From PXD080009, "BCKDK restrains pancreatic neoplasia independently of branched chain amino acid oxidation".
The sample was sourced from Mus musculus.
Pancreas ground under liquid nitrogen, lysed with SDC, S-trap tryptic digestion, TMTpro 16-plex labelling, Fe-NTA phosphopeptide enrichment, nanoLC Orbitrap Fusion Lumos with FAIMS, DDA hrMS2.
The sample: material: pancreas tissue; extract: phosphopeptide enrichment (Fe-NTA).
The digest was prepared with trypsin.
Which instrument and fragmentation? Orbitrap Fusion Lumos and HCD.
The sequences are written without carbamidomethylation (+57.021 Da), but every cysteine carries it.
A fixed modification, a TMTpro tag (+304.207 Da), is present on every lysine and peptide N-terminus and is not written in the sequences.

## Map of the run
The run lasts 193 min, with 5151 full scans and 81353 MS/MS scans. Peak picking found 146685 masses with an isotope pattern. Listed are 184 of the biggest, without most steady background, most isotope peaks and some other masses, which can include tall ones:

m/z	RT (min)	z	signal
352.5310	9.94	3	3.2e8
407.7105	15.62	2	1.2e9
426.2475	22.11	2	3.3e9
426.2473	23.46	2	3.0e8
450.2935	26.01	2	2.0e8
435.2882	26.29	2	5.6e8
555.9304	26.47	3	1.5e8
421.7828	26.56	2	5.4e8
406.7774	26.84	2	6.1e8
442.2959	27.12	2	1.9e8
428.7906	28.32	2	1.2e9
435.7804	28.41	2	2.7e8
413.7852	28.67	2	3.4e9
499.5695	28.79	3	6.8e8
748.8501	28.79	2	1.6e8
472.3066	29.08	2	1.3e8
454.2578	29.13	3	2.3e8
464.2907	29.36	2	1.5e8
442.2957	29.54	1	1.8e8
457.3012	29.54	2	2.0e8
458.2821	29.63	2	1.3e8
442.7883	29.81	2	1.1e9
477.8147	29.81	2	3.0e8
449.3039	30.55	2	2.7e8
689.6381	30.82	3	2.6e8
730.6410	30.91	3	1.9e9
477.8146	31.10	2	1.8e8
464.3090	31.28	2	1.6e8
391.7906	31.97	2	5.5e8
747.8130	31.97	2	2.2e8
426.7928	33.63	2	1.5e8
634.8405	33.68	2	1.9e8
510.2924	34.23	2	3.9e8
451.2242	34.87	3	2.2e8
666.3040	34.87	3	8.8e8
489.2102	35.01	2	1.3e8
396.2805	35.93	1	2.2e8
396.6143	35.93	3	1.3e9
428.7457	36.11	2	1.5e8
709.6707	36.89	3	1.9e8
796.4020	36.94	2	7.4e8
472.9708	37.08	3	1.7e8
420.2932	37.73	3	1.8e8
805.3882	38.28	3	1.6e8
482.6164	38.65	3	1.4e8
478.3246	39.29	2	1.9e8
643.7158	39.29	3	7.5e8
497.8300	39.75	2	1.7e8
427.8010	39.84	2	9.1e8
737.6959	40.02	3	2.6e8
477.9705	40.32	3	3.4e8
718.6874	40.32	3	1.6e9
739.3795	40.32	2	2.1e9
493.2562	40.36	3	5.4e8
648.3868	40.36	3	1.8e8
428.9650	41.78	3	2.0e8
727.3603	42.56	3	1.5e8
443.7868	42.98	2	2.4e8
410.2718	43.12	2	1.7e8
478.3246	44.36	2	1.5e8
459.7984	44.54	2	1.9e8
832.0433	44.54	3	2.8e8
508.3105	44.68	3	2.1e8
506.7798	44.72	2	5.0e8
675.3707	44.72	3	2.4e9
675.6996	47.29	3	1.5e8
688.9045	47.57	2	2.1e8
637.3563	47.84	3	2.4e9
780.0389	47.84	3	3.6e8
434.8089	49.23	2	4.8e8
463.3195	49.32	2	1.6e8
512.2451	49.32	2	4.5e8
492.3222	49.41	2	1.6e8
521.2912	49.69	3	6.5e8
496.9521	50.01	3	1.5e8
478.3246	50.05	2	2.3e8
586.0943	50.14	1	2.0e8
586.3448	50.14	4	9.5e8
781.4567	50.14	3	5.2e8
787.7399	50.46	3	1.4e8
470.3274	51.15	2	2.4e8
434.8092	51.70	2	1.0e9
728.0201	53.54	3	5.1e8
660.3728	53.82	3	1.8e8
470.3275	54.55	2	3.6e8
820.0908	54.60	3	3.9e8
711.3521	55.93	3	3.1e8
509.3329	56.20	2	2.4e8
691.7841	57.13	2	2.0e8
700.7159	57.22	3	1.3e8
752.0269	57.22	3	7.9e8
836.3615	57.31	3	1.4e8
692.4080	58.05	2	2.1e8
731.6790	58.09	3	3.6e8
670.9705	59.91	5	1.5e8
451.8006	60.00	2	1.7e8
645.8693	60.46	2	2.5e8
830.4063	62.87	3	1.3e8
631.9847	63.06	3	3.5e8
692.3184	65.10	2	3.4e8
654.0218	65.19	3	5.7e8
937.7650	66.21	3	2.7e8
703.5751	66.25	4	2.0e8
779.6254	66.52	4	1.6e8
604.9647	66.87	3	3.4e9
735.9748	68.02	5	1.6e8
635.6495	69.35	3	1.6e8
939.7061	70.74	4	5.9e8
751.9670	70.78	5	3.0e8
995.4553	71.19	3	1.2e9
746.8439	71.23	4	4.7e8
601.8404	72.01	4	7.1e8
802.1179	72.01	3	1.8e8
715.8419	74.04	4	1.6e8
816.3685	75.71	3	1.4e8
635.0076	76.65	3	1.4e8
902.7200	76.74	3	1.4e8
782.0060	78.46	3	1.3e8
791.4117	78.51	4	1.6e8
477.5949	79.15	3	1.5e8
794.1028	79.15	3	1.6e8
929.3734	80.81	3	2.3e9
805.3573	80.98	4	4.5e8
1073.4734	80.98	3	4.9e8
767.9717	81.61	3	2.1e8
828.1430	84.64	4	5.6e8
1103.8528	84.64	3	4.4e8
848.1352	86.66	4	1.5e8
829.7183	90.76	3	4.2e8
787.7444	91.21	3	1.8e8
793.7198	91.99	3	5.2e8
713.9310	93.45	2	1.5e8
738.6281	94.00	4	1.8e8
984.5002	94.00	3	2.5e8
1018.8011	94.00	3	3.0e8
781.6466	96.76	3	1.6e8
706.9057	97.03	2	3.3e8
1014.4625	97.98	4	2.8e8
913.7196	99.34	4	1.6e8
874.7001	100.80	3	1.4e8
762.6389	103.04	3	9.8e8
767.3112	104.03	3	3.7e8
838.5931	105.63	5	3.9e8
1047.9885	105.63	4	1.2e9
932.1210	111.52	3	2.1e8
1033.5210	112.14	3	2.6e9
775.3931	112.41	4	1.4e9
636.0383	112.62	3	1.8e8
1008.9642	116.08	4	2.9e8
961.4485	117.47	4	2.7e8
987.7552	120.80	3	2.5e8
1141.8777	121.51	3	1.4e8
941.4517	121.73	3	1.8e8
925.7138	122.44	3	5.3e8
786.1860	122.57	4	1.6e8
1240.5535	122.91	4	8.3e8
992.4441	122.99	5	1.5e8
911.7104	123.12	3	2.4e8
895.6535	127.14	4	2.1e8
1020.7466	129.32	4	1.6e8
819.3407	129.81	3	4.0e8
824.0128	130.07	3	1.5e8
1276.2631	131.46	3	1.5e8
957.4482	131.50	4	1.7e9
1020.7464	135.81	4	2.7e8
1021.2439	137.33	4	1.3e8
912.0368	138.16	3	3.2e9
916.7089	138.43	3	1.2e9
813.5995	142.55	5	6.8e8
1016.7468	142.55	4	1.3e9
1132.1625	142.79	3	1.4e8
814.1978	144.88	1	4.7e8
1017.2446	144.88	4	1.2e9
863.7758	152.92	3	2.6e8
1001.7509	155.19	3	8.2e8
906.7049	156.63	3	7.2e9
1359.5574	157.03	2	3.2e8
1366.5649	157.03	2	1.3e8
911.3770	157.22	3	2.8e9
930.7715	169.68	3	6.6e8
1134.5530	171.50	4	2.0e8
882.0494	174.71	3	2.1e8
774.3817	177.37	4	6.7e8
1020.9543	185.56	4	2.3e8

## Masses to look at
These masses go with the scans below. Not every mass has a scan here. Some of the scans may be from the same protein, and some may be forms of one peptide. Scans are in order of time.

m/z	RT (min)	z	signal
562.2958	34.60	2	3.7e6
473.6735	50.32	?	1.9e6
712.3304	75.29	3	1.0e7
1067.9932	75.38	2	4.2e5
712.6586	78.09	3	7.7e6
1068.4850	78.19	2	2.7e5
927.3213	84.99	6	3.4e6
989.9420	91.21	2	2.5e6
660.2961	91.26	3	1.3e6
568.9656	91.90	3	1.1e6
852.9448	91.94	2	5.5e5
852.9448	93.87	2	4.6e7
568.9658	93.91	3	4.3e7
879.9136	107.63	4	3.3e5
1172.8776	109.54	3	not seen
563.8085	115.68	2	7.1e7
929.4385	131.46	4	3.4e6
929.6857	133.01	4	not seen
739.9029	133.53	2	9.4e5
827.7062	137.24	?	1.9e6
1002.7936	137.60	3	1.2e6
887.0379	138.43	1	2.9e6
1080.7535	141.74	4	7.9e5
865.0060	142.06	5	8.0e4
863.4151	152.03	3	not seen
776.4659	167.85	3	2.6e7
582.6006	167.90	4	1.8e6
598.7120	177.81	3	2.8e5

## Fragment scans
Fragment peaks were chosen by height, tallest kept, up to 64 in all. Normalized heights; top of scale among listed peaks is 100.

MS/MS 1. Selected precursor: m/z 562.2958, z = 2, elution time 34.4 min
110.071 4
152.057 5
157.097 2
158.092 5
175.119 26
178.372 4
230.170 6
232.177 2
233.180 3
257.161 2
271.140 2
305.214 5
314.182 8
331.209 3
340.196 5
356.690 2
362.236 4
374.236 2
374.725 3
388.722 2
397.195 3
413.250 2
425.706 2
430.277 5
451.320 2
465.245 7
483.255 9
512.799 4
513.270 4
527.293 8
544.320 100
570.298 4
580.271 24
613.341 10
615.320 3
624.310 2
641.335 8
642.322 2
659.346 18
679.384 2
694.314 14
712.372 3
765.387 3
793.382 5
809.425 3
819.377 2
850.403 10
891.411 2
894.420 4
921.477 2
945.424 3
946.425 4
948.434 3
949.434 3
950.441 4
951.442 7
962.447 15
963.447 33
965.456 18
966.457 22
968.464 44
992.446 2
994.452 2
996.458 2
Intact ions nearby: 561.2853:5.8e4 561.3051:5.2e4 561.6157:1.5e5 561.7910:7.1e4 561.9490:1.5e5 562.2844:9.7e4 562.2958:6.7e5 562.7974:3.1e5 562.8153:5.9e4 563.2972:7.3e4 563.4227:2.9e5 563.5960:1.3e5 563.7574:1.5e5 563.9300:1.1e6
What each peak is: y1 175.119 | y3 331.209 | y4 430.277 | y5 544.320 | y6 659.346 | b1 465.245 | b2 580.271 | b3 694.314 | b4 793.382 | b5 850.403 | y1-17 158.092 | y2-17 257.161 | y3-17 314.182 | y4-17 413.250 | y5-17 527.293 | y6-17 642.322 | a4 765.387 | int VG 157.097 | int NVG 271.140 | tag ion 305.214
Leading candidate: CN[Deamidated]NVGVR
P(correct): 0.99
Source protein: Pancreatic alpha-amylase 2a5 (Amy2a5, P00688) (or a close relative)

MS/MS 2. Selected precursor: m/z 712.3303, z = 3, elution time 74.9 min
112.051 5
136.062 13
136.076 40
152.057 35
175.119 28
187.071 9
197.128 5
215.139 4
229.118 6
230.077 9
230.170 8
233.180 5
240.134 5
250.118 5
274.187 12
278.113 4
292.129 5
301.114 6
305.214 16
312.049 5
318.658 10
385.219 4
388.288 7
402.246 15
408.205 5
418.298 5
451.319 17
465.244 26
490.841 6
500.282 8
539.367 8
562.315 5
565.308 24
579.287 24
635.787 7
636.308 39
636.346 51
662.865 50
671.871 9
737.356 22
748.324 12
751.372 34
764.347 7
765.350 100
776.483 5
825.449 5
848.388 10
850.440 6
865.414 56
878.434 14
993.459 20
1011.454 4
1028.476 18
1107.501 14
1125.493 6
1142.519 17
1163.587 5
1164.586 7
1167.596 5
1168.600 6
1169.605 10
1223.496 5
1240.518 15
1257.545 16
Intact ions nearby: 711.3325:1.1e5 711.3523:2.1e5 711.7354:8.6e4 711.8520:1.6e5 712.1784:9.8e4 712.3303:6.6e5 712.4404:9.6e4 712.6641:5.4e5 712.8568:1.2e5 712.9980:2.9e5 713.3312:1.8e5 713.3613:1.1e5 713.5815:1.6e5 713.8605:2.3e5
What each peak is: y1 175.119 | y2 274.187 | y3 402.246 | y4 565.308 | y5 636.346 | y6 751.372 | y7 865.414 | y8 1028.476 | y9 1142.519 | y10 1257.545 | b1 465.244 | b2 579.287 | b3 636.308 | b4 765.350 | b5 878.434 | b6 993.459 | b7 1107.501 | y3-17 385.219 | y7-17 848.388 | y8-17 1011.454 | y9-17 1125.493 | y10-17 1240.518 | b4-17 748.324 | a4 737.356 | a5 850.440 | int GE 187.071 | int ID 229.118 | int DN 230.077 | int NY-28 250.118 | int NY 278.113 | int YQ 292.129 | int NGE 301.114 | Y immonium 136.076 | tag ion 305.214
Leading candidate: CNGEIDNYNDAYQVR
P(correct): 0.99
Source protein: Pancreatic alpha-amylase 2a5 (Amy2a5, P00688)

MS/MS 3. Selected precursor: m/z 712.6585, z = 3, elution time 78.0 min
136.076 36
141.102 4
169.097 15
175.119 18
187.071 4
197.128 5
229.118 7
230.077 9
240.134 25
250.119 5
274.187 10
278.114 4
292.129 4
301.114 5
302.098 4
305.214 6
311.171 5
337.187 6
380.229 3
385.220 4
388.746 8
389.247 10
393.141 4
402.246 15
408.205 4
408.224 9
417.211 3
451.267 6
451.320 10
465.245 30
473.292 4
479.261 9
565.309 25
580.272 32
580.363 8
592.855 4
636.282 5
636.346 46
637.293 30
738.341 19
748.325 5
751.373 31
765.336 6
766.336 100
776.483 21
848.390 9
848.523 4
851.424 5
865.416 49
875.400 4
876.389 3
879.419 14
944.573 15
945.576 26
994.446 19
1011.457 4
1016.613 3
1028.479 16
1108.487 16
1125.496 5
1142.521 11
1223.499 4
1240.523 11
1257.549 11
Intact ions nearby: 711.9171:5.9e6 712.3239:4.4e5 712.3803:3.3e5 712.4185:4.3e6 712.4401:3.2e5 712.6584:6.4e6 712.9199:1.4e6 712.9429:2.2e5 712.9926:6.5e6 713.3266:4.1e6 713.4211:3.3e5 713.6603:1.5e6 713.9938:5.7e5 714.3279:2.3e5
Relative to scan 2, the neutral mass is about 0.98 Da heavier. Recurring here: that scan's y3, y4, y5, y6, y7, y8, y9 and y10. Shifted by that mass: scan 2's b2 to 580.272, b3 to 637.293, b4 to 766.336, b5 to 879.419, b6 to 994.446.
What each peak is: y1 175.119 | y2 274.187 | y3 402.246 | y4 565.309 | y5 636.346 | y6 751.373 | y7 865.416 | y8 1028.479 | y9 1142.521 | y10 1257.549 | b1 465.245 | b2 580.272 | b3 637.293 | b4 766.336 | b5 879.419 | b6 994.446 | b7 1108.487 | y3-17 385.220 | y7-17 848.390 | y8-17 1011.457 | y9-17 1125.496 | y10-17 1240.523 | b4-18 748.325 | a4 738.341 | a5 851.424 | int GE 187.071 | int ID 229.118 | int DN 230.077 | int NY-28 250.119 | int NY 278.114 | int YQ 292.129 | int NDA 301.114 | int N[Deamidated]GE 302.098 | int DNY 393.141 | Y immonium 136.076 | tag ion 305.214
Leading candidate: CN[Deamidated]GEIDNYNDAYQVR
P(correct): 0.99
Source protein: Pancreatic alpha-amylase 2a5 (Amy2a5, P00688)

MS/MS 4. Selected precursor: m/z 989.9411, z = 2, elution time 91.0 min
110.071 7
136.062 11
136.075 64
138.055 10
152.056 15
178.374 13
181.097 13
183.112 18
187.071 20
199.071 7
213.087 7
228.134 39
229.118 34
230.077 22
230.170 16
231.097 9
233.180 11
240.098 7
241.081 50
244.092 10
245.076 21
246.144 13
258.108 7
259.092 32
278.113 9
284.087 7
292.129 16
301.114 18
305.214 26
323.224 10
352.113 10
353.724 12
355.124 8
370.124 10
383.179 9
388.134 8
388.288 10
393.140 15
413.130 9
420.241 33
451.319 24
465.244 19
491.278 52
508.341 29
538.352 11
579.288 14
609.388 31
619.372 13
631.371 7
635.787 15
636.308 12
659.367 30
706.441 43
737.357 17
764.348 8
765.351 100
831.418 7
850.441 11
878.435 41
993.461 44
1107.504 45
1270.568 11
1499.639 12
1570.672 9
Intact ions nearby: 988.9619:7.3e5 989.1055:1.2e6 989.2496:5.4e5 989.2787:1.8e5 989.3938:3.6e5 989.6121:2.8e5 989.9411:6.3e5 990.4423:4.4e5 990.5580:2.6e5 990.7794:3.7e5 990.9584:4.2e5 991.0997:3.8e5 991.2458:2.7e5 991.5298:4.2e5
Against scan 2, the neutral mass is about 156.10 Da lighter. Recurring here: that scan's b1, b2, b3, b4, b5, b6 and b7. Moved by the same mass: scan 2's y3 to 246.144 (y2 here).
What each peak is: y2 246.144 | b1 465.244 | b2 579.288 | b3 636.308 | b4 765.351 | b5 878.435 | b6 993.461 | b7 1107.504 | b8 1270.568 | b10 1499.639 | b11 1570.672 | y2-18 228.134 | y2-17 229.118 | a4 737.357 | a5 850.441 | int NGE 301.114 | int DNY 393.140 | Y immonium 136.075 | tag ion 305.214
Leading candidate: CNGEIDNYNDAYQV
P(correct): 0.99
Source protein: Pancreatic alpha-amylase 2a5 (Amy2a5, P00688)

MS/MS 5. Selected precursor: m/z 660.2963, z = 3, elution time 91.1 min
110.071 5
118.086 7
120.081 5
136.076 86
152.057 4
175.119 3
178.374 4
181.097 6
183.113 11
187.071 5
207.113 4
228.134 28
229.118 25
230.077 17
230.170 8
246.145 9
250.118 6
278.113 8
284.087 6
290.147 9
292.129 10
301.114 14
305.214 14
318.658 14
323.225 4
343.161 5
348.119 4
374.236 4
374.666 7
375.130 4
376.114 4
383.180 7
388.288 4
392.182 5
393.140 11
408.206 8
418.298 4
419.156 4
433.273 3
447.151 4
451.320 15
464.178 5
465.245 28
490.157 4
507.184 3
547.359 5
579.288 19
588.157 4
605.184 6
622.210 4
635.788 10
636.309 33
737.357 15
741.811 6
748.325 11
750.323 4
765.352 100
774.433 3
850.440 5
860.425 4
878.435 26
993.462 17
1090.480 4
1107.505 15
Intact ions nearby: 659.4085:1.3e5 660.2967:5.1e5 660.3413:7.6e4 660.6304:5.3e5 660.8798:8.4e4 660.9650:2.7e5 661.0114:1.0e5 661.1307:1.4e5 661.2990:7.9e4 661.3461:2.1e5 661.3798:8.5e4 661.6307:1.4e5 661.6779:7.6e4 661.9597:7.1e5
Same neutral mass as scan 4, at another charge and at about the same time. Recurring here: that scan's b1, b2, b3, b4, b5, b6, b7 and y2.
What each peak is: y1 118.086 | y2 246.145 | b1 465.245 | b2 579.288 | b3 636.309 | b4 765.352 | b5 878.435 | b6 993.462 | b7 1107.505 | y2-18 228.134 | y2-17 229.118 | y3-17 392.182 | b4-17 748.325 | b5-18 860.425 | b7-17 1090.480 | a4 737.357 | a5 850.440 | int GE 187.071 | int DN 230.077 | int NY-28 250.118 | int NY 278.113 | int YQ 292.129 | int NGE 301.114 | int IDN 343.161 | int DNY 393.140 | int YNDA 464.178 | int DNYN 507.184 | Y immonium 136.076 | tag ion 305.214
Leading candidate: CNGEIDNYNDAYQV
P(correct): 0.99
Source protein: Pancreatic alpha-amylase 2a5 (Amy2a5, P00688)

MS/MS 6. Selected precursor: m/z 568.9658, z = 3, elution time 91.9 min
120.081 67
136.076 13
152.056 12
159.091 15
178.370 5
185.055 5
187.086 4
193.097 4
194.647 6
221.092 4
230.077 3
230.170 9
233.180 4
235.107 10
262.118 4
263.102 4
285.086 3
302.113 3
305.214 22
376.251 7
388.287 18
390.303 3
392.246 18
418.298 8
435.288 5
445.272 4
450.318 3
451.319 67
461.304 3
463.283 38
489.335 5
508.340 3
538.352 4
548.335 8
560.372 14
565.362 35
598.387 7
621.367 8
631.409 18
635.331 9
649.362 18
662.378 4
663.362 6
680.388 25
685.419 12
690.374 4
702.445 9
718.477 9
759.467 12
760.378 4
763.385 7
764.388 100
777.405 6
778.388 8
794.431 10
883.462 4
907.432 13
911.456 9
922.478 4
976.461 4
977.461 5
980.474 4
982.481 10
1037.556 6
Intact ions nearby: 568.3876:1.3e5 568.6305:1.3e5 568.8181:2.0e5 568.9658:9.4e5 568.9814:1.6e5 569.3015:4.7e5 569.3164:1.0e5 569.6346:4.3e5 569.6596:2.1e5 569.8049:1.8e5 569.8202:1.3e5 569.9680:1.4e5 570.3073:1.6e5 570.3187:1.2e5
What each peak is: y1 451.319 | y2 565.362 | y3 680.388 | y4 794.431 | b1 392.246 | b2 463.283 | b3 649.362 | b4 764.388 | b5 911.456 | y2-17 548.335 | y3-18 662.378 | y3-17 663.362 | y4-17 777.405 | b2-18 445.272 | a2 435.288 | a3 621.367 | a5 883.462 | int ND 230.077 | int DF-28 235.107 | int FN 262.118 | int DF 263.102 | int WD 302.113 | F immonium 120.081 | W immonium 159.091 | tag ion 305.214
Leading candidate: SAWDFNDNK
P(correct): 0.99
Source protein: Pancreatic alpha-amylase 2a5 (Amy2a5, P00688)

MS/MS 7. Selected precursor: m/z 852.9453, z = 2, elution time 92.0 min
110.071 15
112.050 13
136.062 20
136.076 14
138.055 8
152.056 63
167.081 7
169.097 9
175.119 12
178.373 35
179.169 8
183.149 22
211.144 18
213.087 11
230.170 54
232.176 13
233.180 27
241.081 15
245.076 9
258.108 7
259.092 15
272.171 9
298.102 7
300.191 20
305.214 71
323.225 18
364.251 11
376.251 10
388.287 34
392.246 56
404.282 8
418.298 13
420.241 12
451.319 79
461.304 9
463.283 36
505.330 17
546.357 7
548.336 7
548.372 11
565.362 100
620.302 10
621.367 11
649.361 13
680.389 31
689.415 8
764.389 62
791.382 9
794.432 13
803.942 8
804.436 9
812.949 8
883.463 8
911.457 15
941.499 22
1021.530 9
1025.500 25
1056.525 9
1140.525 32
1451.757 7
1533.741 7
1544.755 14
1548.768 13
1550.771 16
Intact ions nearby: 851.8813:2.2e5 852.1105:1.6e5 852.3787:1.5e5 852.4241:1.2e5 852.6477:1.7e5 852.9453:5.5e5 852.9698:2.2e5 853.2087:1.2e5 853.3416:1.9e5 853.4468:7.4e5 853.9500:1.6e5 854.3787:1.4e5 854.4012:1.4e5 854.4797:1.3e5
The same neutral mass as scan 6, in a different charge state and at about the same time. The peaks in common include scan 6's b2, b3, b4, b5, y1, y2, y3 and y4.
What each peak is: y1 451.319 | y2 565.362 | y3 680.389 | y4 794.432 | y5 941.499 | y6 1056.525 | b1 392.246 | b2 463.283 | b3 649.361 | b4 764.389 | b5 911.457 | b6 1025.500 | b7 1140.525 | y2-17 548.336 | a1 364.251 | a3 621.367 | a5 883.463 | tag ion 305.214
Leading candidate: SAWDFNDNK
P(correct): 0.99
Source protein: Pancreatic alpha-amylase 2a5 (Amy2a5, P00688)

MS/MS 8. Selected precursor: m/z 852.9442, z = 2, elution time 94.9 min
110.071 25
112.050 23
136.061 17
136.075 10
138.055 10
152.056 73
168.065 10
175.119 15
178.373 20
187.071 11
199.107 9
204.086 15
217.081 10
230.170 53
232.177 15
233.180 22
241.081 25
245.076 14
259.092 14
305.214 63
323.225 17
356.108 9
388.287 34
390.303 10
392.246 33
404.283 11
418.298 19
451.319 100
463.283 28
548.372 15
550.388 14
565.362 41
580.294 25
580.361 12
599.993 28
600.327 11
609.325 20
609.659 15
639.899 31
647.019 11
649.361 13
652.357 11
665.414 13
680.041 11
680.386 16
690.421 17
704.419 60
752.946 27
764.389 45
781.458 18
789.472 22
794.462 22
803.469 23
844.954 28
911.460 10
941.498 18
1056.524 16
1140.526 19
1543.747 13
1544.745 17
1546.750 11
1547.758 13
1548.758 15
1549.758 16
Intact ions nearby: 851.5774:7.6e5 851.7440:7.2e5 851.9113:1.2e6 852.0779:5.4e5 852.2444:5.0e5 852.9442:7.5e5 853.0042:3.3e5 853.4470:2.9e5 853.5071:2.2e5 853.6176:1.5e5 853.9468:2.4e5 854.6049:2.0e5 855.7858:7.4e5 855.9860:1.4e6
Same neutral mass as scan 6, in a different charge state, but 3 min later. Recurring here: that scan's b1, b2, b3, b4, b5, y1, y2 and y3.
What each peak is: y1 451.319 | y2 565.362 | y3 680.386 | y5 941.498 | y6 1056.524 | b1 392.246 | b2 463.283 | b3 649.361 | b4 764.389 | b5 911.460 | b7 1140.526 | tag ion 305.214
Leading candidate: SAWDFNDNK
P(correct): 0.99
Source protein: Pancreatic alpha-amylase 2a5 (Amy2a5, P00688)

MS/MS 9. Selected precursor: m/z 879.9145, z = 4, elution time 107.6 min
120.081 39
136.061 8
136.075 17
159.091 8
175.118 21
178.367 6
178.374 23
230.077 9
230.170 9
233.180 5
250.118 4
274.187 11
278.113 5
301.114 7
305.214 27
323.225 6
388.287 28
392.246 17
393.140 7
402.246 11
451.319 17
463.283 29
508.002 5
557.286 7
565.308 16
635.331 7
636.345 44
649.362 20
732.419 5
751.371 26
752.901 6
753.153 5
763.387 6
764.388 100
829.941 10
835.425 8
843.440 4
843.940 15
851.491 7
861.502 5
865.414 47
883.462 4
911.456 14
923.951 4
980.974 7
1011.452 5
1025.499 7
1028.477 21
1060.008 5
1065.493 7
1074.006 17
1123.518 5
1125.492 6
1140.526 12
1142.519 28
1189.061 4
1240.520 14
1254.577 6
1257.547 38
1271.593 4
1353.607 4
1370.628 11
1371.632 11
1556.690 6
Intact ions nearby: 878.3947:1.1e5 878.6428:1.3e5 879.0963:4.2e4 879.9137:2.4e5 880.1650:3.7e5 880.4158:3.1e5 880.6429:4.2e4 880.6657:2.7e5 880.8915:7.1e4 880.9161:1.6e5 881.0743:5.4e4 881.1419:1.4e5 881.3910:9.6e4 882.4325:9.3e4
Compared with scan 2, this peptide measures about 1381.66 Da heavier. Recurring here: that scan's y3, y4, y5, y6, y7, y8, y9 and y10.
What each peak is: y1 175.118 | y2 274.187 | y3 402.246 | y4 565.308 | y5 636.345 | y6 751.371 | y7 865.414 | y8 1028.477 | y9 1142.519 | y10 1257.547 | y11 1370.628 | y13 1556.690 | y17^2 1189.061 | b1 392.246 | b2 463.283 | b3 649.362 | b4 764.388 | b5 911.456 | b6 1025.499 | b7 1140.526 | b8 1254.577 | b9^2 843.940 | b10^2 923.951 | b11^2 980.974 | b13^2 1074.006 | y8-17 1011.452 | y9-17 1125.492 | y10-17 1240.520 | y11-17 1353.607 | b9-17^2 835.425 | b13-17^2 1065.493 | a5 883.462 | int ND 230.077 | int NY-28 250.118 | int NY 278.113 | int NGE 301.114 | int DNY 393.140 | F immonium 120.081 | Y immonium 136.075 | W immonium 159.091 | tag ion 305.214 | y11 iso1 1371.632
Leading candidate: SAWDFNDNKCNGEIDNYNDAYQVR
P(correct): 0.99
Source protein: Pancreatic alpha-amylase 2a5 (Amy2a5, P00688)

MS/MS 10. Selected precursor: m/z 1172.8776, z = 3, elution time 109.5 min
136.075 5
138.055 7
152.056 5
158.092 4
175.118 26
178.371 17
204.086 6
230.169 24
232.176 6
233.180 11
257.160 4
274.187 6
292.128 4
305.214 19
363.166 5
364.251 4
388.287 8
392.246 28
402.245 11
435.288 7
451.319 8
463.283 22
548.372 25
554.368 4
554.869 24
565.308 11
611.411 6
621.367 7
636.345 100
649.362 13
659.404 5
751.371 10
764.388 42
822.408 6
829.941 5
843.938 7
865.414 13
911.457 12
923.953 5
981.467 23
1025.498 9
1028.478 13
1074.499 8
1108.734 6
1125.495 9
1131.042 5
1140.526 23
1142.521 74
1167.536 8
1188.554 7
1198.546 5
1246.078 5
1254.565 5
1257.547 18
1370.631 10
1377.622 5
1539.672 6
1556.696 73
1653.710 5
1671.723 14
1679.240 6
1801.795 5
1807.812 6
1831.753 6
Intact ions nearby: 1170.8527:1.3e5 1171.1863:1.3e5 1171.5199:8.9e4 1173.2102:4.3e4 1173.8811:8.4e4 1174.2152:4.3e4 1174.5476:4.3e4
The same neutral mass as scan 9, at another charge, but 2 min later. Recurring here: that scan's y5, y6, y7, y8, y9, y10, y11 and y13.
What each peak is: y1 175.118 | y2 274.187 | y3 402.245 | y4 565.308 | y5 636.345 | y6 751.371 | y7 865.414 | y8 1028.478 | y9 1142.521 | y10 1257.547 | y11 1370.631 | y13 1556.696 | b1 392.246 | b2 463.283 | b3 649.362 | b4 764.388 | b5 911.457 | b6 1025.498 | b7 1140.526 | b8 1254.565 | b9^2 843.938 | b10^2 923.953 | y1-17 158.092 | y2-17 257.160 | y9-17 1125.495 | y13-17 1539.672 | y14-17 1653.710 | a1 364.251 | a2 435.288 | a3 621.367 | int YQ 292.128 | int AYQ 363.166 | int DNKC 822.408 | Y immonium 136.075 | tag ion 305.214
Leading candidate: SAWDFNDNKCNGEIDNYNDAYQVR
P(correct): 0.99
Source protein: Pancreatic alpha-amylase 2a5 (Amy2a5, P00688)

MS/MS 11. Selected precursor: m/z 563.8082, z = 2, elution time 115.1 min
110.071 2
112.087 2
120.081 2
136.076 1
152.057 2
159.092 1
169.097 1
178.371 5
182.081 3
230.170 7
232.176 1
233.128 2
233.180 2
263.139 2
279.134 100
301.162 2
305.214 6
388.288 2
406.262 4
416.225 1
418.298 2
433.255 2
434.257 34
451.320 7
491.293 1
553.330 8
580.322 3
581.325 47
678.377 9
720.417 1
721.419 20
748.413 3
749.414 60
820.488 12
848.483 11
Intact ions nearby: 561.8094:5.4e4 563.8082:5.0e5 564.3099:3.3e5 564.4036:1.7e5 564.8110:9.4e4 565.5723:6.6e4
What each peak is: y1 182.081 | y2 279.134 | b1 434.257 | b2 581.325 | b3 678.377 | b4 749.414 | b5 848.483 | a1 406.262 | a2 553.330 | a4 721.419 | a5 820.488 | int PA 169.097 | F immonium 120.081 | Y immonium 136.076 | tag ion 305.214
Leading candidate: EFPAVPY
P(correct): 0.98
Source protein: Pancreatic alpha-amylase 2a5 (Amy2a5, P00688)

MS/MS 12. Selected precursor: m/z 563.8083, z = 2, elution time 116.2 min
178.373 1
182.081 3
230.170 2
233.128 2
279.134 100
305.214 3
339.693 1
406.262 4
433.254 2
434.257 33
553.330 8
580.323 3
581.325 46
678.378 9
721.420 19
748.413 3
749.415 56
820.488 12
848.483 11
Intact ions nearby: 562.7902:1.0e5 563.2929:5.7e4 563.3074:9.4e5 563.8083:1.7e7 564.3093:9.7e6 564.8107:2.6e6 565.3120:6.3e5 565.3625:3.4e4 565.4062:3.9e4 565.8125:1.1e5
The same precursor as scan 11. Recurring here: that scan's b1, b2, b3, b4, b5, y1 and y2.
What each peak is: y1 182.081 | y2 279.134 | b1 434.257 | b2 581.325 | b3 678.378 | b4 749.415 | b5 848.483 | a1 406.262 | a2 553.330 | a4 721.420 | a5 820.488 | tag ion 305.214
Leading candidate: EFPAVPY
P(correct): 0.99
Source protein: Pancreatic alpha-amylase 2a5 (Amy2a5, P00688)

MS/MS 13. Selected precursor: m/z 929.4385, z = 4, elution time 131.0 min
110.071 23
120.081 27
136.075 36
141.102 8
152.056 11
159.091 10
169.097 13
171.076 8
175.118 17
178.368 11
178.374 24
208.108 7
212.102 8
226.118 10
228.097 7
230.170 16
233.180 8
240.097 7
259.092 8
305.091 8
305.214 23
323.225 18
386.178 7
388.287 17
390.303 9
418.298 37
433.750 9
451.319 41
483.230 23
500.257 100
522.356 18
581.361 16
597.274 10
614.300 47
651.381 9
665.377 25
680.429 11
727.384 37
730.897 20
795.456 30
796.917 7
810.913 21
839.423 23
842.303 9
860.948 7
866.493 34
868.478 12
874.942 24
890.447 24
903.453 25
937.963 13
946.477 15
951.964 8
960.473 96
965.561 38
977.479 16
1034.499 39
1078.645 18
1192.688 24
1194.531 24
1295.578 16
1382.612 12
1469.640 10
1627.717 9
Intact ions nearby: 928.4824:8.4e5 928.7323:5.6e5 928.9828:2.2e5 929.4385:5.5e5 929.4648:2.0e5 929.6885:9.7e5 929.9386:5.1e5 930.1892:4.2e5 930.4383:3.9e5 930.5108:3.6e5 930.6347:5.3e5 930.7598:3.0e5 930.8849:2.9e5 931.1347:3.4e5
What each peak is: y1 175.118 | y4 500.257 | y5 614.300 | y6 727.384 | y7 890.447 | y8 977.479 | y9 1034.499 | y10 1194.531 | y11 1295.578 | y12 1382.612 | y13 1469.640 | y15 1627.717 | b1 418.298 | b2 581.361 | b3 680.429 | b4 795.456 | b5 866.493 | b6 965.561 | b7 1078.645 | b8 1192.688 | b9^2 665.377 | b10^2 730.897 | b11^2 810.913 | b12^2 839.423 | b13^2 874.942 | b14^2 903.453 | b15^2 960.473 | y3-17 386.178 | y4-17 483.230 | y5-17 597.274 | b15-17^2 951.964 | a1 390.303 | int PA-28 141.102 | int PA 169.097 | int NP 212.102 | int PAG 226.118 | int CGS 305.091 | H immonium 110.071 | Y immonium 136.075 | tag ion 305.214
Leading candidate: IYVDAVINHMCGAGNPAGTSSTCGSYLNPNNR
P(correct): 0.99
Source protein: Pancreatic alpha-amylase 2a5 (Amy2a5, P00688)

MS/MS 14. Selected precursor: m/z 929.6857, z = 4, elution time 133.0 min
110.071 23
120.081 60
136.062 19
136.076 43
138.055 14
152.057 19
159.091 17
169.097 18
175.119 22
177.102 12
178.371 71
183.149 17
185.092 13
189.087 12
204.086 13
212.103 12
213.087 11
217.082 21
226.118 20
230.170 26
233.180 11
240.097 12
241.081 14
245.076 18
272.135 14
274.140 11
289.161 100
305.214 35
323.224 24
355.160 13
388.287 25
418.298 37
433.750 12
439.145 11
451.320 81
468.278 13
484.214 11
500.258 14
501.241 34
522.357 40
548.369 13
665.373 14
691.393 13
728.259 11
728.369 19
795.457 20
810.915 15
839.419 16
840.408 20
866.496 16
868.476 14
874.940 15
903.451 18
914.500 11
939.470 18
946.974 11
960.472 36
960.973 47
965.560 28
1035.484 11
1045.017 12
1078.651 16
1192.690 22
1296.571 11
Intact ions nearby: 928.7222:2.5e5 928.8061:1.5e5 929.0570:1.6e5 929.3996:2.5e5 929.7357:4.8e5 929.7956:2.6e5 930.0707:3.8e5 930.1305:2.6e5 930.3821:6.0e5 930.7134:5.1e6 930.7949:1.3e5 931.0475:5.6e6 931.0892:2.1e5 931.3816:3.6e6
Compared with scan 13, the neutral mass is about 0.99 Da heavier. The peaks in common include scan 13's b8, b9^2, b11^2, b12^2, b13^2, b14^2, b15^2 and y1. Moved by the same mass: that scan's y4 to 501.241, y6 to 728.369, y9 to 1035.484, y11 to 1296.571.
What each peak is: y1 175.119 | y2 289.161 | y4 501.241 | y6 728.369 | y9 1035.484 | y11 1296.571 | b1 418.298 | b4 795.457 | b5 866.496 | b6 965.560 | b7 1078.651 | b8 1192.690 | b9^2 665.373 | b11^2 810.915 | b12^2 839.419 | b13^2 874.940 | b14^2 903.451 | b15^2 960.472 | y2-17 272.135 | y4-17 484.214 | int PAG 226.118 | H immonium 110.071 | Y immonium 136.076 | tag ion 305.214 | b15^2 iso1 960.973
Leading candidate: IYVDAVINHMCGAGNPAGTSSTCGSYLNPN[Deamidated]NR
P(correct): 0.98
Source protein: Pancreatic alpha-amylase 2a5 (Amy2a5, P00688)

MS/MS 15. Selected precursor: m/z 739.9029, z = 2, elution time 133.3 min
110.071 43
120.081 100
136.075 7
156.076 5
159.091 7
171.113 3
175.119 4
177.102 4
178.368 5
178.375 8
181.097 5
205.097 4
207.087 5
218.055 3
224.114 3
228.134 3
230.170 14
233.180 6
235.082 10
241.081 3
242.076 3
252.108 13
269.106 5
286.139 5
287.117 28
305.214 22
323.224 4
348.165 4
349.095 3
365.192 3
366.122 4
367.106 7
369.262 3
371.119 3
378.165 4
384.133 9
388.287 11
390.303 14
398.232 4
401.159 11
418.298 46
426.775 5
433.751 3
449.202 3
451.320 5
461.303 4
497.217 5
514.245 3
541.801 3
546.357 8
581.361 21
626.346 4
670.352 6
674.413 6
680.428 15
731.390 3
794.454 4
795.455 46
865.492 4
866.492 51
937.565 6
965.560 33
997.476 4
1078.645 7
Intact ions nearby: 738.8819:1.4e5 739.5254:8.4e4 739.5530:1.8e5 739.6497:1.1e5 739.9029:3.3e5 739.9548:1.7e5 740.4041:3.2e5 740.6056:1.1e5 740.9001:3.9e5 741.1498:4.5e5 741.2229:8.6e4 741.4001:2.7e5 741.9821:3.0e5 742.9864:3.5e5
Compared with scan 13, this peptide measures about 2235.93 Da lighter. The peaks in common include that scan's b1, b2, b3, b4, b5, b6 and b7.
What each peak is: y2 287.117 | y3 401.159 | y4 514.245 | b1 418.298 | b2 581.361 | b3 680.428 | b4 795.455 | b5 866.492 | b6 965.560 | b7 1078.645 | y2-18 269.106 | y3-17 384.133 | y4-17 497.217 | a1 390.303 | a6 937.565 | precursor-17^2 731.390 | int AV 171.113 | int NH-28 224.114 | int IN 228.134 | int NH 252.108 | int VDA 286.139 | int INH 365.192 | int YVD 378.165 | int YVDA 449.202 | H immonium 110.071 | Y immonium 136.075 | tag ion 305.214
Leading candidate: IYVDAVINHM
P(correct): 0.99
Source protein: Pancreatic alpha-amylase 2a5 (Amy2a5, P00688) (or a close relative)

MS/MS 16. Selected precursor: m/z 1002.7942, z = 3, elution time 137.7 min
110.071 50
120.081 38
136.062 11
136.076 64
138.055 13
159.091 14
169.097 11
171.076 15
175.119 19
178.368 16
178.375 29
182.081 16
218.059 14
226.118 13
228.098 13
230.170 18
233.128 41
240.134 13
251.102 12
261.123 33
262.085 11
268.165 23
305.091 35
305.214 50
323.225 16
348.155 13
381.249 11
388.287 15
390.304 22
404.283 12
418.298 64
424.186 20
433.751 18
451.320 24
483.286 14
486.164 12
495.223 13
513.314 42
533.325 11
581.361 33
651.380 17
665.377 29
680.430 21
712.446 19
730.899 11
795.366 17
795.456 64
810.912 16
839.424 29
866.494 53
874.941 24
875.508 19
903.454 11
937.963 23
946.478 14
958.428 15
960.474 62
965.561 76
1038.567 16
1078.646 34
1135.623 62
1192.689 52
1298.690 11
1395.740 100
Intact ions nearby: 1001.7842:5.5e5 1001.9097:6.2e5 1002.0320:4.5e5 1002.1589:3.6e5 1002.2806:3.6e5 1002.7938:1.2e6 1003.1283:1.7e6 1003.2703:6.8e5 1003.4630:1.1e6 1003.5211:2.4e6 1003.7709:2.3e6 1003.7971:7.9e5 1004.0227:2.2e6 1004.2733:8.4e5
Against scan 13, this peptide measures about 708.36 Da lighter. Shared peaks include that scan's b8, b9^2, b10^2, b11^2, b12^2, b13^2, b14^2 and b15^2. Moved by the same mass: that scan's y7 to 182.081 (y1 here), y10 to 486.164 (y4 here).
What each peak is: y1 182.081 | y4 486.164 | b1 418.298 | b2 581.361 | b3 680.430 | b4 795.456 | b5 866.494 | b6 965.561 | b7 1078.646 | b8 1192.689 | b9^2 665.377 | b10^2 730.899 | b11^2 810.912 | b12^2 839.424 | b13^2 874.941 | b14^2 903.454 | b15^2 960.474 | y2-18 251.102 | a1 390.304 | int PA 169.097 | int CG 218.059 | int PAG 226.118 | int TC 262.085 | int CGS 305.091 | H immonium 110.071 | Y immonium 136.076 | tag ion 305.214
Leading candidate: IYVDAVINHMCGAGNPAGTSSTCGSY
P(correct): 0.99
Source protein: Pancreatic alpha-amylase 2a5 (Amy2a5, P00688)

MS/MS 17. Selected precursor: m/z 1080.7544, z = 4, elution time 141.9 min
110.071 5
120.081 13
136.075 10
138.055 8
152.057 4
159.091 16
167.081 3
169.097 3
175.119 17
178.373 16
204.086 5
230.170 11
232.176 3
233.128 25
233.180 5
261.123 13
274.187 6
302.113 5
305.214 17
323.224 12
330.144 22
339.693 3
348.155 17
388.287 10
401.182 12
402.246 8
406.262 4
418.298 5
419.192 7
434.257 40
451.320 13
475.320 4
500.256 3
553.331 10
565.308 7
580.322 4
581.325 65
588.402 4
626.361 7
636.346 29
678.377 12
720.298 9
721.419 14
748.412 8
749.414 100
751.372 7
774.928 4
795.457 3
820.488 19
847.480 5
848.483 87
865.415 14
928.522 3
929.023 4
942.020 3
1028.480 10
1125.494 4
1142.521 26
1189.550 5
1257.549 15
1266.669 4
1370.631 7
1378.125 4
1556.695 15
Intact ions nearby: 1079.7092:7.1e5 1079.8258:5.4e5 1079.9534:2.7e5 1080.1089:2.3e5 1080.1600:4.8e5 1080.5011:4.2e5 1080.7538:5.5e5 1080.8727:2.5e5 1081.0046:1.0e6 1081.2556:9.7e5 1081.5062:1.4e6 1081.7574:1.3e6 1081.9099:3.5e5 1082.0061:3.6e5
Compared with scan 9, the neutral mass is about 803.36 Da heavier. The peaks in common include that scan's y5, y6, y7, y8, y9, y10, y11 and y13. Shifted by that mass: scan 9's b2 to 1266.669 (b9 here).
What each peak is: y1 175.119 | y2 274.187 | y3 402.246 | y4 565.308 | y5 636.346 | y6 751.372 | y7 865.415 | y8 1028.480 | y9 1142.521 | y10 1257.549 | y11 1370.631 | y13 1556.695 | b1 434.257 | b2 581.325 | b3 678.377 | b4 749.414 | b5 848.483 | b9 1266.669 | y9-17 1125.494 | a1 406.262 | a2 553.331 | a4 721.419 | a5 820.488 | int PA 169.097 | int PY-28 233.128 | int PY 261.123 | int WD 302.113 | int PYS-18 330.144 | int PYS 348.155 | int PYSA 419.192 | int PYSAWD 720.298 | F immonium 120.081 | Y immonium 136.075 | W immonium 159.091 | tag ion 305.214
Leading candidate: EFPAVPYSAWDFNDNKCNGEIDNYNDAYQVR
P(correct): 0.90
Source protein: Pancreatic alpha-amylase 2a5 (Amy2a5, P00688)

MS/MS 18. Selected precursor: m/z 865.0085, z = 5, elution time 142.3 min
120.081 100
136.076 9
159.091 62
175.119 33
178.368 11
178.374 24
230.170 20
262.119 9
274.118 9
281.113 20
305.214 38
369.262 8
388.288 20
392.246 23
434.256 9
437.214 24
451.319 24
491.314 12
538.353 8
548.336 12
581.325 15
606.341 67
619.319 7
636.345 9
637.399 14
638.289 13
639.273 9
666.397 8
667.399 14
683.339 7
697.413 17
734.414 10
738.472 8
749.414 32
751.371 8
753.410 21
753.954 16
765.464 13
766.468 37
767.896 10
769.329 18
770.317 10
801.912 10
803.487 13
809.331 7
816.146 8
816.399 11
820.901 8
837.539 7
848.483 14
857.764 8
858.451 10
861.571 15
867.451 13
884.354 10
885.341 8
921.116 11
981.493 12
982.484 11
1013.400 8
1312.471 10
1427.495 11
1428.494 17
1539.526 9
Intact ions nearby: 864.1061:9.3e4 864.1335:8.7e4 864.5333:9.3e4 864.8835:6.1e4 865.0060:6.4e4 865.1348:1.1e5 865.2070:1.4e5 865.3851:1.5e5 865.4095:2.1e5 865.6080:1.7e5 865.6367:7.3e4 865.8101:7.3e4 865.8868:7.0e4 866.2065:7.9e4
What each peak is: y1 175.119 | y5 636.345 | y6 751.371 | b1 434.256 | b2 581.325 | b4 749.414 | b5 848.483 | y5-17 619.319 | F immonium 120.081 | Y immonium 136.076 | W immonium 159.091 | tag ion 305.214
Leading candidate: EFPAVPYSAWDFNDNKCNGEIDNYNDAYQVR isolated at M+1
P(correct): 0.25
Lower-ranked matches: EFPAVPYSAWDFNDNKCN[Deamidated]GEIDNYNDAYQVR 0.20
Deamidation and a 13C precursor both add about 1 Da.
Source protein: Pancreatic alpha-amylase 2a5 (Amy2a5, P00688), if the peptide is right

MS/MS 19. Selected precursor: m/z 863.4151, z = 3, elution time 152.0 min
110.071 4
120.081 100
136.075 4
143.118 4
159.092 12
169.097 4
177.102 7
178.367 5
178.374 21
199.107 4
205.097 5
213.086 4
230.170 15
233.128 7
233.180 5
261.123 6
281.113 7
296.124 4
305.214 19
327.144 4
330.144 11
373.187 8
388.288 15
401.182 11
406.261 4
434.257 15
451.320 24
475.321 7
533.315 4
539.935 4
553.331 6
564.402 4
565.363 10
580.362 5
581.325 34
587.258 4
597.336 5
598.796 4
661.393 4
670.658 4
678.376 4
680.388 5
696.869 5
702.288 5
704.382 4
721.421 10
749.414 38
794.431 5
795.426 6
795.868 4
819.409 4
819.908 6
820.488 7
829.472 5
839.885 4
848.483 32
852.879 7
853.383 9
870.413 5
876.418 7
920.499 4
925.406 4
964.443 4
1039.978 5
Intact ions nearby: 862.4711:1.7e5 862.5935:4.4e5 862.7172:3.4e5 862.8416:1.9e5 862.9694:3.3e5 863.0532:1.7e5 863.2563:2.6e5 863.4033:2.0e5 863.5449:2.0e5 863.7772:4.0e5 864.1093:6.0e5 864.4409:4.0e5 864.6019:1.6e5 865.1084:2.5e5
Against scan 7, the neutral mass is about 883.35 Da heavier. The peaks in common include that scan's y1, y2, y3 and y4.
What each peak is: y1 451.320 | y2 565.363 | y3 680.388 | y4 794.431 | b1 434.257 | b2 581.325 | b3 678.376 | b4 749.414 | b5 848.483 | a1 406.261 | a2 553.331 | a4 721.421 | a5 820.488 | int PA 169.097 | int PY-28 233.128 | int PY 261.123 | F immonium 120.081 | Y immonium 136.075 | W immonium 159.092 | tag ion 305.214
Leading candidate: EFPAVPYS[Phospho]AWDFNDNK
P(correct): 0.60
Lower-ranked matches: EFPAVPY[Phospho]SAWDFNDNK 0.35
The site of the modification is ambiguous.
Source protein: Pancreatic alpha-amylase 2a5 (Amy2a5, P00688)

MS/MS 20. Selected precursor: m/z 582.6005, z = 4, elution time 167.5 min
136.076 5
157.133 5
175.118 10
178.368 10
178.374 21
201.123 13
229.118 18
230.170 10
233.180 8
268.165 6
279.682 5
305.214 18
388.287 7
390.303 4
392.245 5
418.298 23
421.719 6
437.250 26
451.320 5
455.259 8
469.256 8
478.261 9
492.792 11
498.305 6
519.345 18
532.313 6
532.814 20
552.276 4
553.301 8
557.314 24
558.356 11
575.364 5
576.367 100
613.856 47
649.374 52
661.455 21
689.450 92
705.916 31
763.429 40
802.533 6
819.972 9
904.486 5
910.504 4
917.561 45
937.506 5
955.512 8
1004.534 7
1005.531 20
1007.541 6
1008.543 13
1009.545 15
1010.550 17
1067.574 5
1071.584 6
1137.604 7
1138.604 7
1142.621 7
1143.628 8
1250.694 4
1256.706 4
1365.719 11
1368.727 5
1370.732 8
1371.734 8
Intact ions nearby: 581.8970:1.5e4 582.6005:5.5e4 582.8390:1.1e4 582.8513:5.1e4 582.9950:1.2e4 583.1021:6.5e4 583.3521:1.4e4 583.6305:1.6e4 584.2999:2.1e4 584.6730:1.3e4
What each peak is: y1 175.118 | y3 437.250 | y4 552.276 | y5^2 492.792 | y6^2 557.314 | y7^2 613.856 | y8^2 649.374 | y9^2 705.916 | y10^2 763.429 | y11^2 819.972 | b1 418.298 | b2 519.345 | b3 576.367 | b4 689.450 | b5 802.533 | b6 917.561 | b3-18 558.356 | a1 390.303 | a4 661.455 | int LD-28 201.123 | int LD 229.118 | Y immonium 136.076 | tag ion 305.214
Leading candidate: LTGLLDLALEKDYVR
P(correct): 0.99
Source protein: Pancreatic alpha-amylase 2a5 (Amy2a5, P00688)

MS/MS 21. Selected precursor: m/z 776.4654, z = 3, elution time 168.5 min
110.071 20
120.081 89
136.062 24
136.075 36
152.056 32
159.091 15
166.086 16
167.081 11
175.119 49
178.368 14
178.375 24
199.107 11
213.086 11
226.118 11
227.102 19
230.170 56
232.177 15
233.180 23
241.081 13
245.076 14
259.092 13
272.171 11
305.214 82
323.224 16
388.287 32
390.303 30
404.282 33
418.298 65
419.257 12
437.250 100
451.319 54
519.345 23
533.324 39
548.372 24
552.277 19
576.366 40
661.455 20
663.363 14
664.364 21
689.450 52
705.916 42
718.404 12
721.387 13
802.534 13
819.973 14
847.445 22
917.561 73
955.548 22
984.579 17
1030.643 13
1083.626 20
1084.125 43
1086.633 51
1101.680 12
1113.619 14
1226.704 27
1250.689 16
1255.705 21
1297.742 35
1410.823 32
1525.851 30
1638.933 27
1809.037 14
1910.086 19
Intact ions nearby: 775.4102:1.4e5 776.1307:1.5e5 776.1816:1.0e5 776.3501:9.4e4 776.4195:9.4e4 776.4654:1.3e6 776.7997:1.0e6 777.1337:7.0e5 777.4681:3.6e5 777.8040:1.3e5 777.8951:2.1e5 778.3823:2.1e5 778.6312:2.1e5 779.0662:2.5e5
Same neutral mass as scan 20, in a different charge state. The peaks in common include scan 20's b4, b5, b6, y1, y3, y4, y9^2 and y11^2.
What each peak is: y1 175.119 | y3 437.250 | y4 552.277 | y5 984.579 | y6 1113.619 | y7 1226.704 | y8 1297.742 | y9 1410.823 | y9^2 705.916 | y10 1525.851 | y11 1638.933 | y11^2 819.973 | y13 1809.037 | y14 1910.086 | y14^2 955.548 | b1 418.298 | b2 519.345 | b3 576.366 | b4 689.450 | b5 802.534 | b6 917.561 | b7 1030.643 | b8 1101.680 | a1 390.303 | a3 548.372 | a4 661.455 | Y immonium 136.075 | tag ion 305.214
Leading candidate: LTGLLDLALEKDYVR
P(correct): 0.99
Source protein: Pancreatic alpha-amylase 2a5 (Amy2a5, P00688)

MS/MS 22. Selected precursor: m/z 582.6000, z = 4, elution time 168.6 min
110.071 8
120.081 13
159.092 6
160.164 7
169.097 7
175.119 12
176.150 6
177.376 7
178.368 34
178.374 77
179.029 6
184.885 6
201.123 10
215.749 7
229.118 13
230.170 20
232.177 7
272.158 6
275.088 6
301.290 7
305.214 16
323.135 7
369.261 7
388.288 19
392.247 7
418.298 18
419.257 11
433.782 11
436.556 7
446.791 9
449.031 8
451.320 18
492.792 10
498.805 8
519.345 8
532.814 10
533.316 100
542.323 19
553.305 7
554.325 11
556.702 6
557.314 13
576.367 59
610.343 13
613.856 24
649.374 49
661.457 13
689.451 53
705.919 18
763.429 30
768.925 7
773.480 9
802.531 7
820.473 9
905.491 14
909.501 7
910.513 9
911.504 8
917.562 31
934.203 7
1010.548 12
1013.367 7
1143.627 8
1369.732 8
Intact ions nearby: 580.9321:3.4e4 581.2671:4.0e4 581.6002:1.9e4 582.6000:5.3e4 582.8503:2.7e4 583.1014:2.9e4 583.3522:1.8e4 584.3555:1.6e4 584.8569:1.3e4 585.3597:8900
Same precursor as scan 20. Shared peaks include scan 20's b6, y1, y5^2, y6^2, y7^2, y8^2, y9^2 and y10^2.
What each peak is: y1 175.119 | y5^2 492.792 | y6^2 557.314 | y7^2 613.856 | y8^2 649.374 | y9^2 705.919 | y10^2 763.429 | b1 418.298 | b2 519.345 | b3 576.367 | b4 689.451 | b5 802.531 | b6 917.562 | a4 661.457 | int TGL 272.158 | tag ion 305.214
Leading candidate: LTGLLDLALEKDYVR
P(correct): 0.99
Source protein: Pancreatic alpha-amylase 2a5 (Amy2a5, P00688)

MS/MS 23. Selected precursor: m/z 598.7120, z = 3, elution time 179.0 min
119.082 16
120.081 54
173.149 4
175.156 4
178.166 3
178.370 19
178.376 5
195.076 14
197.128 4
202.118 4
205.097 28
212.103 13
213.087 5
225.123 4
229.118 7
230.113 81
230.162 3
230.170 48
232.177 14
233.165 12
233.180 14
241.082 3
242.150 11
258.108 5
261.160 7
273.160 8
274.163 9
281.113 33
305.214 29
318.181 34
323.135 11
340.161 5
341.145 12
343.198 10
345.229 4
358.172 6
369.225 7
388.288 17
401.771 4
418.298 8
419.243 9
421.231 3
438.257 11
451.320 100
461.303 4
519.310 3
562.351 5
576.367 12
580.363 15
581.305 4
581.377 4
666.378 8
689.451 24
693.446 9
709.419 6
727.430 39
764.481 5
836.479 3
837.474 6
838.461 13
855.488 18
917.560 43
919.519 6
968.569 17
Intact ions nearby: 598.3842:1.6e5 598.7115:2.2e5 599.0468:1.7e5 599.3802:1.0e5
Against scan 22, this peptide measures about 533.26 Da lighter. Shared peaks include scan 22's b1, b3, b4 and b6.
What each peak is: y1 451.320 | y2 580.363 | y3 693.446 | y4 764.481 | b1 418.298 | b3 576.367 | b4 689.451 | b6 917.560 | y2-18 562.351 | tag ion 305.214
Leading candidate: LTGLLDLALEK
P(correct): 0.99
Source protein: Pancreatic alpha-amylase 2a5 (Amy2a5, P00688)

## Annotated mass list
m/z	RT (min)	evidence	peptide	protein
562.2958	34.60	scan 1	CN[Deamidated]NVGVR	Amy2a5 (or a close relative)
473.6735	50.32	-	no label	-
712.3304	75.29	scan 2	CNGEIDNYNDAYQVR	Amy2a5
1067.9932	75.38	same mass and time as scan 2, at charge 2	CNGEIDNYNDAYQVR	Amy2a5
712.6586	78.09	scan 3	CN[Deamidated]GEIDNYNDAYQVR	Amy2a5
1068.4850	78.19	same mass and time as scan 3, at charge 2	CN[Deamidated]GEIDNYNDAYQVR	Amy2a5
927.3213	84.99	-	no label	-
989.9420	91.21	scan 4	CNGEIDNYNDAYQV	Amy2a5
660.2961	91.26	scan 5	CNGEIDNYNDAYQV	Amy2a5
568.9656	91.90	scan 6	SAWDFNDNK	Amy2a5
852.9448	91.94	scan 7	SAWDFNDNK	Amy2a5
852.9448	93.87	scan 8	SAWDFNDNK	Amy2a5
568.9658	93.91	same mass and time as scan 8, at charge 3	SAWDFNDNK	Amy2a5
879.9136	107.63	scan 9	SAWDFNDNKCNGEIDNYNDAYQVR	Amy2a5
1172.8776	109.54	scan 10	SAWDFNDNKCNGEIDNYNDAYQVR	Amy2a5
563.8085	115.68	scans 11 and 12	EFPAVPY	Amy2a5
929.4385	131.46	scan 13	IYVDAVINHMCGAGNPAGTSSTCGSYLNPNNR	Amy2a5
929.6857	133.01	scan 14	IYVDAVINHMCGAGNPAGTSSTCGSYLNPN[Deamidated]NR	Amy2a5
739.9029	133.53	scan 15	IYVDAVINHM	Amy2a5 (or a close relative)
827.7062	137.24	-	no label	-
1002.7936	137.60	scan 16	IYVDAVINHMCGAGNPAGTSSTCGSY	Amy2a5
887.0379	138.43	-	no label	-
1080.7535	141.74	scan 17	EFPAVPYSAWDFNDNKCNGEIDNYNDAYQVR	Amy2a5
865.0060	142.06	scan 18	EFPAVPYSAWDFNDNKCNGEIDNYNDAYQVR isolated at M+1 (only a guess)	Amy2a5, if the peptide is right
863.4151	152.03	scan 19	EFPAVPYS[Phospho]AWDFNDNK (site uncertain)	Amy2a5
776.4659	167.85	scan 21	LTGLLDLALEKDYVR	Amy2a5
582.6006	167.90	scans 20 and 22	LTGLLDLALEKDYVR	Amy2a5
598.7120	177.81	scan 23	LTGLLDLALEK	Amy2a5

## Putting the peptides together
- Scans 1, 2, 3, 4, 5, 6, 7, 8, 9, 10, 11, 12, 13, 14, 15, 16, 17, 19, 20, 21, 22 and 23: 13 peptides of Pancreatic alpha-amylase 2a5 (Amy2a5, P00688). These scans cover residues 101-170 and 174-188 of its 508 residues. 2 of the peptides could also come from a close relative. Scan 18 may belong here too.